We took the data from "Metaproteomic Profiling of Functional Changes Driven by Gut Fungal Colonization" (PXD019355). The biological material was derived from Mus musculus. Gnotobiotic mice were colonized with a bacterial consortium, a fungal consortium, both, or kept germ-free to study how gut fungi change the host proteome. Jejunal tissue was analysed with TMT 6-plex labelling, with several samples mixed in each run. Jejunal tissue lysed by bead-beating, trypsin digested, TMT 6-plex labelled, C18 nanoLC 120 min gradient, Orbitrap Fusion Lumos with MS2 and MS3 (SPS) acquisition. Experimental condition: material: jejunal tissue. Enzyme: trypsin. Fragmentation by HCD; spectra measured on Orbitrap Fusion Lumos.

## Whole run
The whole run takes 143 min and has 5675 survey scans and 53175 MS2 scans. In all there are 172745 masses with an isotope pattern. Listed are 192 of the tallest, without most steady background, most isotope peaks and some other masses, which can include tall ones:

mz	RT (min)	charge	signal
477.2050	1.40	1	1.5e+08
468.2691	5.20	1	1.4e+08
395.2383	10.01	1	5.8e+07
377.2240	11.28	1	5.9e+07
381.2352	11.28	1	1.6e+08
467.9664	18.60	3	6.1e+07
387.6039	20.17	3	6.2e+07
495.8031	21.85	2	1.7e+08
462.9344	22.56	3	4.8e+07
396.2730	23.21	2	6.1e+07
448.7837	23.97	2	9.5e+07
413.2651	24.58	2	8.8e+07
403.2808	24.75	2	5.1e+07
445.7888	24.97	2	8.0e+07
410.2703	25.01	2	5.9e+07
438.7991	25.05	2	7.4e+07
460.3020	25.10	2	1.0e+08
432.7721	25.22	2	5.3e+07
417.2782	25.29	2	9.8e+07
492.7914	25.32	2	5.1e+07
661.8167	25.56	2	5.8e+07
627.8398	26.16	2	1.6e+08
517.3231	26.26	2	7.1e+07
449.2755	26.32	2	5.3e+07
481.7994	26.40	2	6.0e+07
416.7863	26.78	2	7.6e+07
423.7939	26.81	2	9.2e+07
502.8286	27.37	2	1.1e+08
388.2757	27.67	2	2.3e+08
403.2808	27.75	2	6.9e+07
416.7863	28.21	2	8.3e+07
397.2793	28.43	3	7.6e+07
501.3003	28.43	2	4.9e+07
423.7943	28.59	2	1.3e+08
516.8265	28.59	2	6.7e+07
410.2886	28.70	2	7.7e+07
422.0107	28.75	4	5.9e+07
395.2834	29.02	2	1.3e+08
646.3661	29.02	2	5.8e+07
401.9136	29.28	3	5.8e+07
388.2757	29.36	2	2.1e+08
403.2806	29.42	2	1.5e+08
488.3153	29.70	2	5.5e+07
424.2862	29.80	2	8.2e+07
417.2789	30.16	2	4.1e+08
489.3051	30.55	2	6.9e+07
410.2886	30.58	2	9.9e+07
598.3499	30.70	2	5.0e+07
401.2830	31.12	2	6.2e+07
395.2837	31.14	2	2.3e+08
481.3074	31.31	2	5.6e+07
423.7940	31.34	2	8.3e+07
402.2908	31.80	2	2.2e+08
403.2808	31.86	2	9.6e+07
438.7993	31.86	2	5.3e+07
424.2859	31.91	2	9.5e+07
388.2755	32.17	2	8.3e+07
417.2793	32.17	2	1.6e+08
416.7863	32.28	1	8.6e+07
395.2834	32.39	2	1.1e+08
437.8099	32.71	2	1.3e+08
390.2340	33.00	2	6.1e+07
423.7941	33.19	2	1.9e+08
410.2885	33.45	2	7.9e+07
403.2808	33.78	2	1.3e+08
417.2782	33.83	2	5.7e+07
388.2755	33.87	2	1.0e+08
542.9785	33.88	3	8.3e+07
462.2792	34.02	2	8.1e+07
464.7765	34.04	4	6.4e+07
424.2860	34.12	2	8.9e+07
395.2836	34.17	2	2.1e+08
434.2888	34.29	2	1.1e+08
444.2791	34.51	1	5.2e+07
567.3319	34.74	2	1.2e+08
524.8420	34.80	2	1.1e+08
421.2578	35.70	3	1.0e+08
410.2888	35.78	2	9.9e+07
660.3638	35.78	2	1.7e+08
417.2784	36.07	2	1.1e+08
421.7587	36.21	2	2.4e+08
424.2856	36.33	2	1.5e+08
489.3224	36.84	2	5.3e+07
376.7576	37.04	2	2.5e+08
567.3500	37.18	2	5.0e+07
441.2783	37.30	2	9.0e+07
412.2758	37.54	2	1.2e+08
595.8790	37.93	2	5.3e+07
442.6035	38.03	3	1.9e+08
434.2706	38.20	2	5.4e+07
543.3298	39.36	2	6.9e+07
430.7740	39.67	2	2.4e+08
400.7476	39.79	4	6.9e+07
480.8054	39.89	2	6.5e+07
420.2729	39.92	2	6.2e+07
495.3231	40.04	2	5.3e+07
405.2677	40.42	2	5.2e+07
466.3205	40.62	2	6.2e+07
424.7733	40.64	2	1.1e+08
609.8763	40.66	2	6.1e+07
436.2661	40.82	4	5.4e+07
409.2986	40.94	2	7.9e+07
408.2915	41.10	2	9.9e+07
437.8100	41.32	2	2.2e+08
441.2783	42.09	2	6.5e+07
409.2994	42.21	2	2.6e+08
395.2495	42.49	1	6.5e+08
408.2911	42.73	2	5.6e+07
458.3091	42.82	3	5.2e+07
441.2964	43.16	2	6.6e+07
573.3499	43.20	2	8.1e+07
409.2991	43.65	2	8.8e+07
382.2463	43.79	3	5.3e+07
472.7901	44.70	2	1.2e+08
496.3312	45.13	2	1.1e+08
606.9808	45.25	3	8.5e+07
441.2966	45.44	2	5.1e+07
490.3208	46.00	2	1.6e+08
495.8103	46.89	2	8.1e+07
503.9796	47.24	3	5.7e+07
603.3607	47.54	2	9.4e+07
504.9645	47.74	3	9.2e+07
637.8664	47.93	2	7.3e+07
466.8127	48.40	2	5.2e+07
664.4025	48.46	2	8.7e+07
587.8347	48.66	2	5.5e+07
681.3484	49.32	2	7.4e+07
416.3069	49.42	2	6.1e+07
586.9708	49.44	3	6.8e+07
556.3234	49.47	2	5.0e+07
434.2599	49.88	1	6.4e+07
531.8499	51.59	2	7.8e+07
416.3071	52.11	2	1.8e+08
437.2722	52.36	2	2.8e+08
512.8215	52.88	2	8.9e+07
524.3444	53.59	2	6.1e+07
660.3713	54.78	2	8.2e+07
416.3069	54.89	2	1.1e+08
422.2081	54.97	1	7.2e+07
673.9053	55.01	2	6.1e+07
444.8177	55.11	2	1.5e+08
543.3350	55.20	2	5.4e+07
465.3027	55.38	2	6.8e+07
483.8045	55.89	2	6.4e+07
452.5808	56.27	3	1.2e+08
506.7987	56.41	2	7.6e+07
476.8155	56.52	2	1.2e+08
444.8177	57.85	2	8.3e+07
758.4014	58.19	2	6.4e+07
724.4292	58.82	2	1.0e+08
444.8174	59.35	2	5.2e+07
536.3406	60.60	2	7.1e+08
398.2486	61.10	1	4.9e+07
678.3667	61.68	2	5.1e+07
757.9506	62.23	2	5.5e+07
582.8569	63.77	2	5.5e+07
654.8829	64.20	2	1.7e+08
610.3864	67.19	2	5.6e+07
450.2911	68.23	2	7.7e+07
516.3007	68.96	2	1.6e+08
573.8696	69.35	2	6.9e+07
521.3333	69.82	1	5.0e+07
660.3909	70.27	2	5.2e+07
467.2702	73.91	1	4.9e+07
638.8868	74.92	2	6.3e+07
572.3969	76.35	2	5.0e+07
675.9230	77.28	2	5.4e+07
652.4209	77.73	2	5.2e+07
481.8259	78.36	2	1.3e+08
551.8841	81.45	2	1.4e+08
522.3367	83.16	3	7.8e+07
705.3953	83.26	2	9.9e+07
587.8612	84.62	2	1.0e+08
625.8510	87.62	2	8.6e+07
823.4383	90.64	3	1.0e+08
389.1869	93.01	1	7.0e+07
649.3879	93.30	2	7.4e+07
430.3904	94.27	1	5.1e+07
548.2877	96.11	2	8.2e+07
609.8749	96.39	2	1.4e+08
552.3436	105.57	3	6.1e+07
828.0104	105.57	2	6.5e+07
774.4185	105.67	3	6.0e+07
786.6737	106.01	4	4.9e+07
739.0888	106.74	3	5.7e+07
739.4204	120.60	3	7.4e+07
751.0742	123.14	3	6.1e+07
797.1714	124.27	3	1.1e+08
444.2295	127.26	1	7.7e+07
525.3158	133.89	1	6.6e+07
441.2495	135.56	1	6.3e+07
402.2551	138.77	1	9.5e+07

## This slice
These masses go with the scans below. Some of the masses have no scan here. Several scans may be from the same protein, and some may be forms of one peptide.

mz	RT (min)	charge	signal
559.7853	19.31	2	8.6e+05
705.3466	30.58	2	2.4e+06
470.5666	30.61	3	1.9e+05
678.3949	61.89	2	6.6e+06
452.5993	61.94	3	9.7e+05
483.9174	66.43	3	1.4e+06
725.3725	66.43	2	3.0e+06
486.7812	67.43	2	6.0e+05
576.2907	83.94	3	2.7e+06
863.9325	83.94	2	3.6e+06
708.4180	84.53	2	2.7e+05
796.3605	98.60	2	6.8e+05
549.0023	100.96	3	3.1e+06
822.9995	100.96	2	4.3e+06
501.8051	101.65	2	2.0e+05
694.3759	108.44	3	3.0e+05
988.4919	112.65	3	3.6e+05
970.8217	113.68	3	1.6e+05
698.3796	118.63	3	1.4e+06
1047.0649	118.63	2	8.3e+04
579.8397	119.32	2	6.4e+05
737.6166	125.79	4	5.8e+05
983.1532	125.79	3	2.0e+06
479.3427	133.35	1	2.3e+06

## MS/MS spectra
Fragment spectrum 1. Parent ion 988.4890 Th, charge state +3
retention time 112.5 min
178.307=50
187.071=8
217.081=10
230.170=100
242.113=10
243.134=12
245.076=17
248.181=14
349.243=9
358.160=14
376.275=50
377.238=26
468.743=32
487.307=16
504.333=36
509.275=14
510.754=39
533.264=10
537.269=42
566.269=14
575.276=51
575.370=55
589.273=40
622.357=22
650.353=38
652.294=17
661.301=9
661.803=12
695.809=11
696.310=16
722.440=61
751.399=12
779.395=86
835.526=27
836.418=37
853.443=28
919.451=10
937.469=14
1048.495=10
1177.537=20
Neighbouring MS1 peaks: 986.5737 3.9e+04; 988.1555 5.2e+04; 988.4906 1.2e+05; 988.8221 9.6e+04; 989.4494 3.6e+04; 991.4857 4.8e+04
Candidate: (+229.16)-FC(+57.02)LEGM(+15.99)EESGSEGLDELIFAQK(+229.16)
Match confidence: 0.90
Alternative assignments: -
Source protein: Cytosolic non-specific dipeptidase (Cndp2, Q9D1A2)
Peak annotations: int(EG) at 187.071, int(ES) at 217.081, cleaved tag at 230.170, int(LE) at 243.134, int(DE) at 245.076, a1 at 349.243, int(LDE) at 358.160, y1 at 376.275, b1 at 377.238, y2-NH3 at 487.307, y2 at 504.333, a2 at 509.275, b2 at 537.269, y3 at 575.370, a3 at 622.357, b3 at 650.353, y4 at 722.440, a4 at 751.399, b4 at 779.395, y5 at 835.526, b5 at 836.418, y14-NH3 2+ at 853.443, b6-CH4SO at 919.451, b7-CH4SO at 1048.495, b8-CH4SO at 1177.537

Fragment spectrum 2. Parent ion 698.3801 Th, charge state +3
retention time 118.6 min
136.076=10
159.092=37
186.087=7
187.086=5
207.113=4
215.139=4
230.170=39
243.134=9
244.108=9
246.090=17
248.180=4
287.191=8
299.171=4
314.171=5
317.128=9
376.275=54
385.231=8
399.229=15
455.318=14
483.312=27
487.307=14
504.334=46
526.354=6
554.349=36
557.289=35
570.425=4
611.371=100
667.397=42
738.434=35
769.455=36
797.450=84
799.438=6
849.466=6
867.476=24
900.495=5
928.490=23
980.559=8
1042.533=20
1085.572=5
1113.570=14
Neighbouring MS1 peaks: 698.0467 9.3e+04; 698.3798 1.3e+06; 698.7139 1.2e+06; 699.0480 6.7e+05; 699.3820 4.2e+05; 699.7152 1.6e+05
Candidate: (+229.16)-GPVAGWMNALEAYQK(+229.16)
Match confidence: 0.99
Alternative assignments: -
Source protein: Cytosolic non-specific dipeptidase (Cndp2, Q9D1A2)
Peak annotations: imm Y at 136.076, imm W at 159.092, int(NA) at 186.087, int(LE-CO) at 215.139, cleaved tag at 230.170, int(LE) at 243.134, int(GW) at 244.108, int(MN) at 246.090, b1 at 287.191, int(NAL) at 299.171, int(ALE) at 314.171, int(MNA) at 317.128, y1 at 376.275, a3 at 455.318, b3 at 483.312, y2-NH3 at 487.307, y2 at 504.334, a4 at 526.354, b4 at 554.349, b5 at 611.371, y3 at 667.397, y4 at 738.434, a6 at 769.455, b6 at 797.450, y5-H2O at 849.466, y5 at 867.476, a7 at 900.495, b7 at 928.490, y6 at 980.559, b8 at 1042.533, a9 at 1085.572, b9 at 1113.570

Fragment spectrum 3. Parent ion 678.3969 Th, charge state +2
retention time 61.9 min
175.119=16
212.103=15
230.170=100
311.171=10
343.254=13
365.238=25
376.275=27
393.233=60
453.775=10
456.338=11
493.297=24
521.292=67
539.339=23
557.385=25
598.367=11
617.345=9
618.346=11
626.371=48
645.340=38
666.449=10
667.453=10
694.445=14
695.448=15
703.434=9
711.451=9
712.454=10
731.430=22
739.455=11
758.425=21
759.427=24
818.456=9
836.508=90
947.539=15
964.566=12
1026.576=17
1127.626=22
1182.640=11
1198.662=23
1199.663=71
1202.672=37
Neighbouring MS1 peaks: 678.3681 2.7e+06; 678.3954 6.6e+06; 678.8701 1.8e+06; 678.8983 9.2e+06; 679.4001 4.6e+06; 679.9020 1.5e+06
Candidate: (+229.16)-TGQEIPVNLR
Match confidence: 0.90
Alternative assignments: -
Source protein: Cytosolic non-specific dipeptidase (Cndp2, Q9D1A2)
Peak annotations: y1 at 175.119, cleaved tag at 230.170, y5 at 598.367, a4 at 617.345, b4 at 645.340, y6 at 711.451, b5 at 758.425
Another precursor seems to contribute: (+229.16)-YQPISYK(+229.16), 2+, precursor 678.90. Ions: y1 at 376.275, b2 at 521.292, y2 at 539.339, b3 at 618.346, y3 at 626.371, b4 at 731.430, y4 at 739.455, b5 at 818.456, y5 at 836.508, y6 at 964.566

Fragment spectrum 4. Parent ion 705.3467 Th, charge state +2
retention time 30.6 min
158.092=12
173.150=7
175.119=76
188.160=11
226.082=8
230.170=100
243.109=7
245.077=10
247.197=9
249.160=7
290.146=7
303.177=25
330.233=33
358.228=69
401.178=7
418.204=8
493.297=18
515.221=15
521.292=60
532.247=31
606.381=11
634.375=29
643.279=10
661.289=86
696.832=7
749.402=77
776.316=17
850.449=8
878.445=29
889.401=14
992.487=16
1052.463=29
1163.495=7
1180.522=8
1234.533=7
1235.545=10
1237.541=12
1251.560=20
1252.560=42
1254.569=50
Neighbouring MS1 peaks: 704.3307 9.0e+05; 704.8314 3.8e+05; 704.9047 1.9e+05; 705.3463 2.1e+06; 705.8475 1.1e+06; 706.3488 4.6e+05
Candidate: (+229.16)-QYIDENQDR
Match confidence: 0.99
Alternative assignments: -
Source protein: Cytosolic non-specific dipeptidase (Cndp2, Q9D1A2)
Peak annotations: y1-NH3 at 158.092, y1 at 175.119, cleaved tag at 230.170, int(NQ) at 243.109, int(DE) at 245.077, y2 at 290.146, a1 at 330.233, b1 at 358.228, y3-NH3 at 401.178, y3 at 418.204, a2 at 493.297, y4-NH3 at 515.221, b2 at 521.292, y4 at 532.247, a3 at 606.381, b3 at 634.375, y5-H2O at 643.279, y5 at 661.289, precursor-NH3 2+ at 696.832, b4 at 749.402, y6 at 776.316, a5 at 850.449, b5 at 878.445, y7 at 889.401, b6 at 992.487, y8 at 1052.463

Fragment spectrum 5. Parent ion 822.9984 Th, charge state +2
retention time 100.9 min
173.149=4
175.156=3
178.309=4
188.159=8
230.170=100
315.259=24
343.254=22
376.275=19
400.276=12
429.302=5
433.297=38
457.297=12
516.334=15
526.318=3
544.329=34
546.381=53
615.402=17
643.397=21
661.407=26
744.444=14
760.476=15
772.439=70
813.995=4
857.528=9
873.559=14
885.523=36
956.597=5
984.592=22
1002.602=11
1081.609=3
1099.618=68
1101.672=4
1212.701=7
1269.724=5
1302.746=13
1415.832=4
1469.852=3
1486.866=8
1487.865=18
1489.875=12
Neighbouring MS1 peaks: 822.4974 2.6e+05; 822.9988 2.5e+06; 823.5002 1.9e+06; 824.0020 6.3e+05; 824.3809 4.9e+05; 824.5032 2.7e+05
Candidate: (+229.16)-LGGSVELVDIGK(+229.16)
Match confidence: 0.99
Alternative assignments: -
Source protein: Cytosolic non-specific dipeptidase (Cndp2, Q9D1A2)
Peak annotations: cleaved tag at 230.170, a1 at 315.259, b1 at 343.254, y1 at 376.275, b2 at 400.276, a3 at 429.302, y2 at 433.297, b3 at 457.297, a4 at 516.334, b4-H2O at 526.318, b4 at 544.329, y3 at 546.381, a5 at 615.402, b5 at 643.397, y4 at 661.407, a6 at 744.444, y5 at 760.476, b6 at 772.439, precursor-H2O 2+ at 813.995, a7 at 857.528, y6 at 873.559, b7 at 885.523, a8 at 956.597, b8 at 984.592, y7 at 1002.602, b9-H2O at 1081.609, b9 at 1099.618, y8 at 1101.672, b10 at 1212.701, b11 at 1269.724, y11 at 1302.746

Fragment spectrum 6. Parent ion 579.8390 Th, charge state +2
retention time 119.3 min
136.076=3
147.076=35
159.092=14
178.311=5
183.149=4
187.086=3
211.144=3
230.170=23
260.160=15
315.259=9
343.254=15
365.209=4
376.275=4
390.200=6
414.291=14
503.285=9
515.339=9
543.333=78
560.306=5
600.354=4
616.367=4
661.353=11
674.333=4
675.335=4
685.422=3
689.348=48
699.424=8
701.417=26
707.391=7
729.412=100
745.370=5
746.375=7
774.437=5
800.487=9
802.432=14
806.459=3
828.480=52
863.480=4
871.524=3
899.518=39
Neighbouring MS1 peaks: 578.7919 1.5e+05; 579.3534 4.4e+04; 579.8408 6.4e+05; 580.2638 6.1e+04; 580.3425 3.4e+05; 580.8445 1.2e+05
Candidate: (+229.16)-LAEWVAIQ
Match confidence: 0.99
Alternative assignments: -
Source protein: Cytosolic non-specific dipeptidase (Cndp2, Q9D1A2)
Peak annotations: y1 at 147.076, imm W at 159.092, cleaved tag at 230.170, y2 at 260.160, a1 at 315.259, b1 at 343.254, b2 at 414.291, a3 at 515.339, b3 at 543.333, a4 at 701.417, b4 at 729.412, a5 at 800.487, b5 at 828.480, a6 at 871.524, b6 at 899.518

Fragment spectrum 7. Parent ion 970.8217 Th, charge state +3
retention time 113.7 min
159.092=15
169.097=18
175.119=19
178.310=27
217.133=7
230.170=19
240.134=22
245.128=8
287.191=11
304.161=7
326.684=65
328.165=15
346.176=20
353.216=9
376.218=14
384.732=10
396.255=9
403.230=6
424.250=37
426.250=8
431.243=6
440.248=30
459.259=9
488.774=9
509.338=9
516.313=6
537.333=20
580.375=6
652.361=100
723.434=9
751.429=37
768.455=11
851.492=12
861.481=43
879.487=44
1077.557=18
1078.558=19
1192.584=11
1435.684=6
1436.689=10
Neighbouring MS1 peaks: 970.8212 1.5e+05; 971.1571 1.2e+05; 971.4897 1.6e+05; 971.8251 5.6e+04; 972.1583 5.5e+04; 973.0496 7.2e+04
Candidate: (+229.16)-GHLDVQPAALEDGWDSEPFTLVER
Match confidence: 0.99
Alternative assignments: -
Source protein: Cytosolic non-specific dipeptidase (Cndp2, Q9D1A2)
Peak annotations: imm W at 159.092, int(PA) at 169.097, y1 at 175.119, int(PF-CO) at 217.133, cleaved tag at 230.170, int(PAA) at 240.134, int(PF) at 245.128, b1 at 287.191, y2 at 304.161, b4 2+ at 326.684, int(PFT-H2O) at 328.165, int(PFT) at 346.176, int(PAAL) at 353.216, b5 2+ at 376.218, a2 at 396.255, y3 at 403.230, b2 at 424.250, y7 2+ at 431.243, b6 2+ at 440.248, int(PFTL) at 459.259, b7 2+ at 488.774, a3 at 509.338, y4 at 516.313, b3 at 537.333, b4 at 652.361, a5 at 723.434, b5 at 751.429, a6 at 851.492, y7 at 861.481, b6 at 879.487, y9 at 1077.557, y9 M+1 at 1078.558, y10 at 1192.584, y12 at 1435.684

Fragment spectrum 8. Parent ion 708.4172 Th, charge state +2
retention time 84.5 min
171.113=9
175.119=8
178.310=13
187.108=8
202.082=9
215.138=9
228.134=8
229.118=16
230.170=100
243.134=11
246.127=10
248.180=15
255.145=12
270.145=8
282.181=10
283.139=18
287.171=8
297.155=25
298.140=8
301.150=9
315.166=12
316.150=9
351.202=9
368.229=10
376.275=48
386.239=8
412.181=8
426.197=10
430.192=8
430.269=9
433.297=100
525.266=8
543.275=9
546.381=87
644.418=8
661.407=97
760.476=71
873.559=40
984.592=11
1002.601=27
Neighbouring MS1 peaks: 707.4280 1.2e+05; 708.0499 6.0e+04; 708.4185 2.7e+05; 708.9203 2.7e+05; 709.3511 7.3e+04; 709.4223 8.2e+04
Relative to scan 5, the neutral mass is about 229.16 Da lighter. The peaks in common include scan 5's y1, y2, y3, y4, y5, y6 and y7. Shifted by that mass: that scan's b2 to 171.113, b3 to 228.134, b4 to 315.166, b6 to 543.275.
Candidate: LGGSVELVDIGK(+229.16)
Match confidence: 0.99
Alternative assignments: -
Source protein: Cytosolic non-specific dipeptidase (Cndp2, Q9D1A2)
Peak annotations: b2 at 171.113, int(SV) at 187.108, int(GGS) at 202.082, int(EL-CO) at 215.138, b3 at 228.134, int(VE) at 229.118, cleaved tag at 230.170, int(EL) at 243.134, a4 at 287.171, b4-H2O at 297.155, int(SVE-H2O) at 298.140, int(GGSV) at 301.150, b4 at 315.166, int(SVE) at 316.150, y1 at 376.275, y2 at 433.297, b6-H2O at 525.266, b6 at 543.275, y3 at 546.381, y4 at 661.407, y5 at 760.476, y6 at 873.559, y7-H2O at 984.592, y7 at 1002.601

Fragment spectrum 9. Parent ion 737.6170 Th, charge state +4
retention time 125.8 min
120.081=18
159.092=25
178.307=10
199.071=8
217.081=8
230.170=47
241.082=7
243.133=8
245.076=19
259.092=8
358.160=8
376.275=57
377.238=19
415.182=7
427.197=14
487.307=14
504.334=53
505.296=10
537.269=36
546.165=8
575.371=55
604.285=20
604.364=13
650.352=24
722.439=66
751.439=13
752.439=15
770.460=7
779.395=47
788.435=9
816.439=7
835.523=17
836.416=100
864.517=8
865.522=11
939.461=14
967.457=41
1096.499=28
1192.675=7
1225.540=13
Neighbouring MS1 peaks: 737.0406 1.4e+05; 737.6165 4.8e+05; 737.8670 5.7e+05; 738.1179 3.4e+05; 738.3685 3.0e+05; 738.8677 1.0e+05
Against scan 1, this peptide measures about 16.01 Da lighter. Recurring here: that scan's b3, b4, b5, y1, y2, y3, y4 and y5.
Candidate: (+229.16)-FC(+57.02)LEGMEESGSEGLDELIFAQK(+229.16)
Match confidence: 0.99
Alternative assignments: -
Source protein: Cytosolic non-specific dipeptidase (Cndp2, Q9D1A2)
Peak annotations: imm F at 120.081, int(ES-H2O) at 199.071, int(ES) at 217.081, cleaved tag at 230.170, int(EE-H2O) at 241.082, int(LE) at 243.133, int(DE) at 245.076, int(EE) at 259.092, int(LDE) at 358.160, y1 at 376.275, b1 at 377.238, int(EGLD) at 415.182, y2-NH3 at 487.307, y2 at 504.334, b2 at 537.269, y3 at 575.371, b3 at 650.352, y4 at 722.439, b4 at 779.395, y5 at 835.523, b5 at 836.416, a6 at 939.461, b6 at 967.457, b7 at 1096.499, y8 at 1192.675, b8 at 1225.540

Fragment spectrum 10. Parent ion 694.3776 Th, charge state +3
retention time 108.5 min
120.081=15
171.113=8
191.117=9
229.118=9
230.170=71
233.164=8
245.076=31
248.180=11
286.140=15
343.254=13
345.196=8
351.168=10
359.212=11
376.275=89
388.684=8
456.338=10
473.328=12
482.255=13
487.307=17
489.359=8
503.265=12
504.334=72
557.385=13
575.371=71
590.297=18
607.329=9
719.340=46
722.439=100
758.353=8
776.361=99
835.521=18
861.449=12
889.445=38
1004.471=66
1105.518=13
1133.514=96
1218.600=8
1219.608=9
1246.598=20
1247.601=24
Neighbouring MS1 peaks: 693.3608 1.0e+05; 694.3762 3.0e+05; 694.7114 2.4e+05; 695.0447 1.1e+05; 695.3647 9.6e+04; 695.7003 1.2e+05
Relative to scan 9, this peptide measures about 866.33 Da lighter. Shared peaks include scan 9's y1, y2, y3, y4 and y5. Moved by the same mass: scan 9's b8 to 359.212 (b1 here).
Candidate: (+229.16)-ESGSEGLDELIFAQK(+229.16)
Match confidence: 0.99
Alternative assignments: -
Source protein: Cytosolic non-specific dipeptidase (Cndp2, Q9D1A2)
Peak annotations: imm F at 120.081, int(GL) at 171.113, int(LD) at 229.118, cleaved tag at 230.170, int(DE) at 245.076, int(GLD) at 286.140, b1 at 359.212, y1 at 376.275, y2-NH3 at 487.307, b3 at 503.265, y2 at 504.334, y3 at 575.371, b4 at 590.297, b5 at 719.340, y4 at 722.439, b6-H2O at 758.353, b6 at 776.361, y5 at 835.521, a7 at 861.449, b7 at 889.445, b8 at 1004.471, a9 at 1105.518, b9 at 1133.514, a10 at 1218.600, a10 M+1 at 1219.608, b10 at 1246.598, b10 M+1 at 1247.601

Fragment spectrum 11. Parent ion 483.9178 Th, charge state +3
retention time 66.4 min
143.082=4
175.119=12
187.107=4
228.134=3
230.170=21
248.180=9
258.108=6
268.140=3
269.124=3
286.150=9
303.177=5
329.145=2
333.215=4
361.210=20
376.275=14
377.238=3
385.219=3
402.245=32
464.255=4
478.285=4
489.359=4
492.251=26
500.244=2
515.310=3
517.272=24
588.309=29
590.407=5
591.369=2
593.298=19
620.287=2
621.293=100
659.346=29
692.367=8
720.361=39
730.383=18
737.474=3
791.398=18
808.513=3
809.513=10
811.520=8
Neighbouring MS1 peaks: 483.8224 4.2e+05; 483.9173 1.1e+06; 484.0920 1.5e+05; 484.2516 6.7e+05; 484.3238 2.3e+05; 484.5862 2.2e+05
Candidate: (+229.16)-MMEVAAADVQR
Match confidence: 0.99
Alternative assignments: -
Source protein: Cytosolic non-specific dipeptidase (Cndp2, Q9D1A2)
Peak annotations: int(AA) at 143.082, y1 at 175.119, int(VQ) at 228.134, cleaved tag at 230.170, int(AAD) at 258.108, y2-NH3 at 286.150, y2 at 303.177, int(AAAD) at 329.145, a1 at 333.215, b1 at 361.210, y3-NH3 at 385.219, y3 at 402.245, a2 at 464.255, b2 at 492.251, y4-NH3 at 500.244, y4 at 517.272, y5 at 588.309, a3 at 593.298, b3 at 621.293, y6 at 659.346, a4 at 692.367, b4 at 720.361, y7 at 730.383, b5 at 791.398

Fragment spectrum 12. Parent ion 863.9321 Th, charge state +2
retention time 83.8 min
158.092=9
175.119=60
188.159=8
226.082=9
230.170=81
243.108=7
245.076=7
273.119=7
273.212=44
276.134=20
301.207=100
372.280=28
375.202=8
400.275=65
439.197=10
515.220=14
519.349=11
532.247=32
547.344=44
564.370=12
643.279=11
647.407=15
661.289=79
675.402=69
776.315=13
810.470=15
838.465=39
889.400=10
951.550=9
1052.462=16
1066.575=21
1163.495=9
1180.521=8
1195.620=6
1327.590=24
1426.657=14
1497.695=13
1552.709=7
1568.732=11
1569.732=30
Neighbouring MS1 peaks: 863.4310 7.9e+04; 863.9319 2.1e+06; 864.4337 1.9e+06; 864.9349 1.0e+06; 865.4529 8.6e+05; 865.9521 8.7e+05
Relative to scan 4, the neutral mass is about 317.17 Da heavier. Recurring here: scan 4's y1, y4, y5, y6, y7 and y8. Shifted by that mass: scan 4's b1 to 675.402 (b4 here), b2 to 838.465 (b5 here), b3 to 951.550 (b6 here), b4 to 1066.575 (b7 here), b5 to 1195.620 (b8 here).
Candidate: (+229.16)-AVFQYIDENQDR
Match confidence: 0.99
Alternative assignments: -
Source protein: Cytosolic non-specific dipeptidase (Cndp2, Q9D1A2)
Peak annotations: y1-NH3 at 158.092, y1 at 175.119, cleaved tag at 230.170, int(NQ) at 243.108, int(DE) at 245.076, y2-NH3 at 273.119, a1 at 273.212, int(FQ) at 276.134, b1 at 301.207, a2 at 372.280, int(VFQ) at 375.202, b2 at 400.275, int(FQY) at 439.197, y4-NH3 at 515.220, a3 at 519.349, y4 at 532.247, b3 at 547.344, y5-H2O at 643.279, a4 at 647.407, y5 at 661.289, b4 at 675.402, y6 at 776.315, a5 at 810.470, b5 at 838.465, y7 at 889.400, b6 at 951.550, y8 at 1052.462, b7 at 1066.575, y9-NH3 at 1163.495, y9 at 1180.521, b8 at 1195.620, y10 at 1327.590, y11 at 1426.657

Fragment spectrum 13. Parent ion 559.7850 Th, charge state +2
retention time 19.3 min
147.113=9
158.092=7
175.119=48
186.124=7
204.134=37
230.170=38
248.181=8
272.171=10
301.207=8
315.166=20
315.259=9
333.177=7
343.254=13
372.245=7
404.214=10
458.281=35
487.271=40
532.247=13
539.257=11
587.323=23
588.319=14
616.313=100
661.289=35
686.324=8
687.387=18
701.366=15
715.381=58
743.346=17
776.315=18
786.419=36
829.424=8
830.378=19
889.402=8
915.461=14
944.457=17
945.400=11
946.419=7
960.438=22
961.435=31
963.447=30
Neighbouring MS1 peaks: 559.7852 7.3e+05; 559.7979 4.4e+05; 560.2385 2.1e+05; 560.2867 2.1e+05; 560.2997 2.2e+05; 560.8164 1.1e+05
Compared with scan 4, this peptide measures about 291.12 Da lighter. Recurring here: scan 4's y1, y4, y5 and y6. Shifted by that mass: that scan's b3 to 343.254 (b1 here), b4 to 458.281 (b2 here), b5 to 587.323 (b3 here), b6 to 701.366 (b4 here).
Candidate: (+229.16)-IDENQDR
Match confidence: 0.99
Alternative assignments: -
Source protein: Cytosolic non-specific dipeptidase (Cndp2, Q9D1A2)
Peak annotations: y1-NH3 at 158.092, y1 at 175.119, cleaved tag at 230.170, a1 at 315.259, b1 at 343.254, b2 at 458.281, y4 at 532.247, b3 at 587.323, y5 at 661.289, b4 at 701.366, y6 at 776.315, b5 at 829.424, b6 at 944.457

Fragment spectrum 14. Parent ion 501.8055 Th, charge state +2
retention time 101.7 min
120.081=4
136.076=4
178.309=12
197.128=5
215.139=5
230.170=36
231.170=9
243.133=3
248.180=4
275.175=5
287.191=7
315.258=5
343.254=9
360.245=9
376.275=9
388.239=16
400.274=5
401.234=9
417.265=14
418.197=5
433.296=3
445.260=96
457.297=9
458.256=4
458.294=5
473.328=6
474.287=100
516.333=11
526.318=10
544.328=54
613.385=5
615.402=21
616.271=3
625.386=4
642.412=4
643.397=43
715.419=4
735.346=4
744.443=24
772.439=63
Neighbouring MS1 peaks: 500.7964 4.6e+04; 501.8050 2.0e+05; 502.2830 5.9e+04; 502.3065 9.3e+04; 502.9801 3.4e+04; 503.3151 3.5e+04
Against scan 5, the neutral mass is about 642.39 Da lighter. Shared peaks include scan 5's b1, b2, b3, b4, b5 and b6. Moved by the same mass: that scan's y6 to 231.170 (y2 here).
Candidate: (+229.16)-LGGSVELV
Match confidence: 0.99
Alternative assignments: -
Source protein: Cytosolic non-specific dipeptidase (Cndp2, Q9D1A2)
Peak annotations: cleaved tag at 230.170, y2 at 231.170, a1 at 315.258, b1 at 343.254, b2 at 400.274, b3 at 457.297, a4 at 516.333, b4-H2O at 526.318, b4 at 544.328, a5 at 615.402, b5-H2O at 625.386, b5 at 643.397, a6 at 744.443, b6 at 772.439

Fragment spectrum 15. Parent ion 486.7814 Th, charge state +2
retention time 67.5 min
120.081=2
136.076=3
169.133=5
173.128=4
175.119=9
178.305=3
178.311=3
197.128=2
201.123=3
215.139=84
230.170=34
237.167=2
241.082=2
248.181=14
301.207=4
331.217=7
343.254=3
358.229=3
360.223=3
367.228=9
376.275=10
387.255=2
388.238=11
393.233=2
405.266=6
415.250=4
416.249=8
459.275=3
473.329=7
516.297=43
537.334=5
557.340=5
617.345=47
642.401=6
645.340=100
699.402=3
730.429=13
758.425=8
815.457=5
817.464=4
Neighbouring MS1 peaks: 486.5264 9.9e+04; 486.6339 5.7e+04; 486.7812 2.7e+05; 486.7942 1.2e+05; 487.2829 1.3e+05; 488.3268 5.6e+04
Compared with scan 3, this peptide measures about 383.23 Da lighter. The peaks in common include scan 3's b4 and b5. Shifted by that mass: that scan's y5 to 215.139 (y2 here).
Candidate: (+229.16)-TGQEIPV
Match confidence: 0.90
Alternative assignments: -
Source protein: Cytosolic non-specific dipeptidase (Cndp2, Q9D1A2)
Peak annotations: y2-H2O at 197.128, y2 at 215.139, cleaved tag at 230.170, b1 at 331.217, b2 at 388.238, b3 at 516.297, a4 at 617.345, b4 at 645.340, a5 at 730.429, b5 at 758.425

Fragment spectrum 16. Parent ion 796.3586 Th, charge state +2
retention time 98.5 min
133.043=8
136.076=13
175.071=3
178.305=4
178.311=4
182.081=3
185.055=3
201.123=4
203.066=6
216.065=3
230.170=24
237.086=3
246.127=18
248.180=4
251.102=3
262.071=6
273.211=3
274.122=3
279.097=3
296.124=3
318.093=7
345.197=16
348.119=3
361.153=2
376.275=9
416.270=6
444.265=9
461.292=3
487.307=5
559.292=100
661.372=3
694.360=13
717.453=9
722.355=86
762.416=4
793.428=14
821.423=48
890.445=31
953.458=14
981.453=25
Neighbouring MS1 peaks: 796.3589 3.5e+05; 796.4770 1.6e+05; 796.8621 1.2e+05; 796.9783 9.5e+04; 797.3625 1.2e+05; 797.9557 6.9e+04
Candidate: (+229.16)-DVDYVC(+57.02)ISDNY
Match confidence: 0.99
Alternative assignments: -
Source protein: Cytosolic non-specific dipeptidase (Cndp2, Q9D1A2)
Peak annotations: imm C(cam) at 133.043, imm Y at 136.076, int(SD-CO) at 175.071, y1 at 182.081, int(SD-H2O) at 185.055, int(IS) at 201.123, int(SD) at 203.066, cleaved tag at 230.170, int(C(+57.02)I-CO) at 246.127, int(C(+57.02)I) at 274.122, y2-NH3 at 279.097, y2 at 296.124, b1 at 345.197, int(C(+57.02)IS) at 361.153, a2 at 416.270, b2 at 444.265, b3 at 559.292, a4 at 694.360, b4 at 722.355, a5 at 793.428, b5 at 821.423, a6 at 953.458, b6 at 981.453

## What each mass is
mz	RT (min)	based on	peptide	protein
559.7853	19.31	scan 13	(+229.16)-IDENQDR	Cndp2
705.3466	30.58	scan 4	(+229.16)-QYIDENQDR	Cndp2
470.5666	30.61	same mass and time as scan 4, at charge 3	(+229.16)-QYIDENQDR	Cndp2
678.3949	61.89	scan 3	(+229.16)-TGQEIPVNLR	Cndp2
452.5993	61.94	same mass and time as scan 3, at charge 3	(+229.16)-TGQEIPVNLR	Cndp2
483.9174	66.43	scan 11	(+229.16)-MMEVAAADVQR	Cndp2
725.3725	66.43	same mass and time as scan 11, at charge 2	(+229.16)-MMEVAAADVQR	Cndp2
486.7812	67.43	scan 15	(+229.16)-TGQEIPV	Cndp2
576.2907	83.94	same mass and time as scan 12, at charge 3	(+229.16)-AVFQYIDENQDR	Cndp2
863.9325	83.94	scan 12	(+229.16)-AVFQYIDENQDR	Cndp2
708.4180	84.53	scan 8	LGGSVELVDIGK(+229.16)	Cndp2
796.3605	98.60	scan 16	(+229.16)-DVDYVC(+57.02)ISDNY	Cndp2
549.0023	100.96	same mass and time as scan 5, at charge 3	(+229.16)-LGGSVELVDIGK(+229.16)	Cndp2
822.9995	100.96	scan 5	(+229.16)-LGGSVELVDIGK(+229.16)	Cndp2
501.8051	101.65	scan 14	(+229.16)-LGGSVELV	Cndp2
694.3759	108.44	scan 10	(+229.16)-ESGSEGLDELIFAQK(+229.16)	Cndp2
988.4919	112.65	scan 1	(+229.16)-FC(+57.02)LEGM(+15.99)EESGSEGLDELIFAQK(+229.16)	Cndp2
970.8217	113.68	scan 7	(+229.16)-GHLDVQPAALEDGWDSEPFTLVER	Cndp2
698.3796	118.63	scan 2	(+229.16)-GPVAGWMNALEAYQK(+229.16)	Cndp2
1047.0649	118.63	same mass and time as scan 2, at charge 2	(+229.16)-GPVAGWMNALEAYQK(+229.16)	Cndp2
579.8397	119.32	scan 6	(+229.16)-LAEWVAIQ	Cndp2
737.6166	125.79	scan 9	(+229.16)-FC(+57.02)LEGMEESGSEGLDELIFAQK(+229.16)	Cndp2
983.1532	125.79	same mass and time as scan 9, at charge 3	(+229.16)-FC(+57.02)LEGMEESGSEGLDELIFAQK(+229.16)	Cndp2
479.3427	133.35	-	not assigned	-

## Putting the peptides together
- Scans 1, 2, 3, 4, 5, 6, 7, 8, 9, 10, 11, 12, 13, 14, 15 and 16: 14 peptides of Cytosolic non-specific dipeptidase (Cndp2, Q9D1A2). These scans cover residues 6-17, 22-29, 44-66, 98-121, 135-181 and 187-197 of its 475 residues.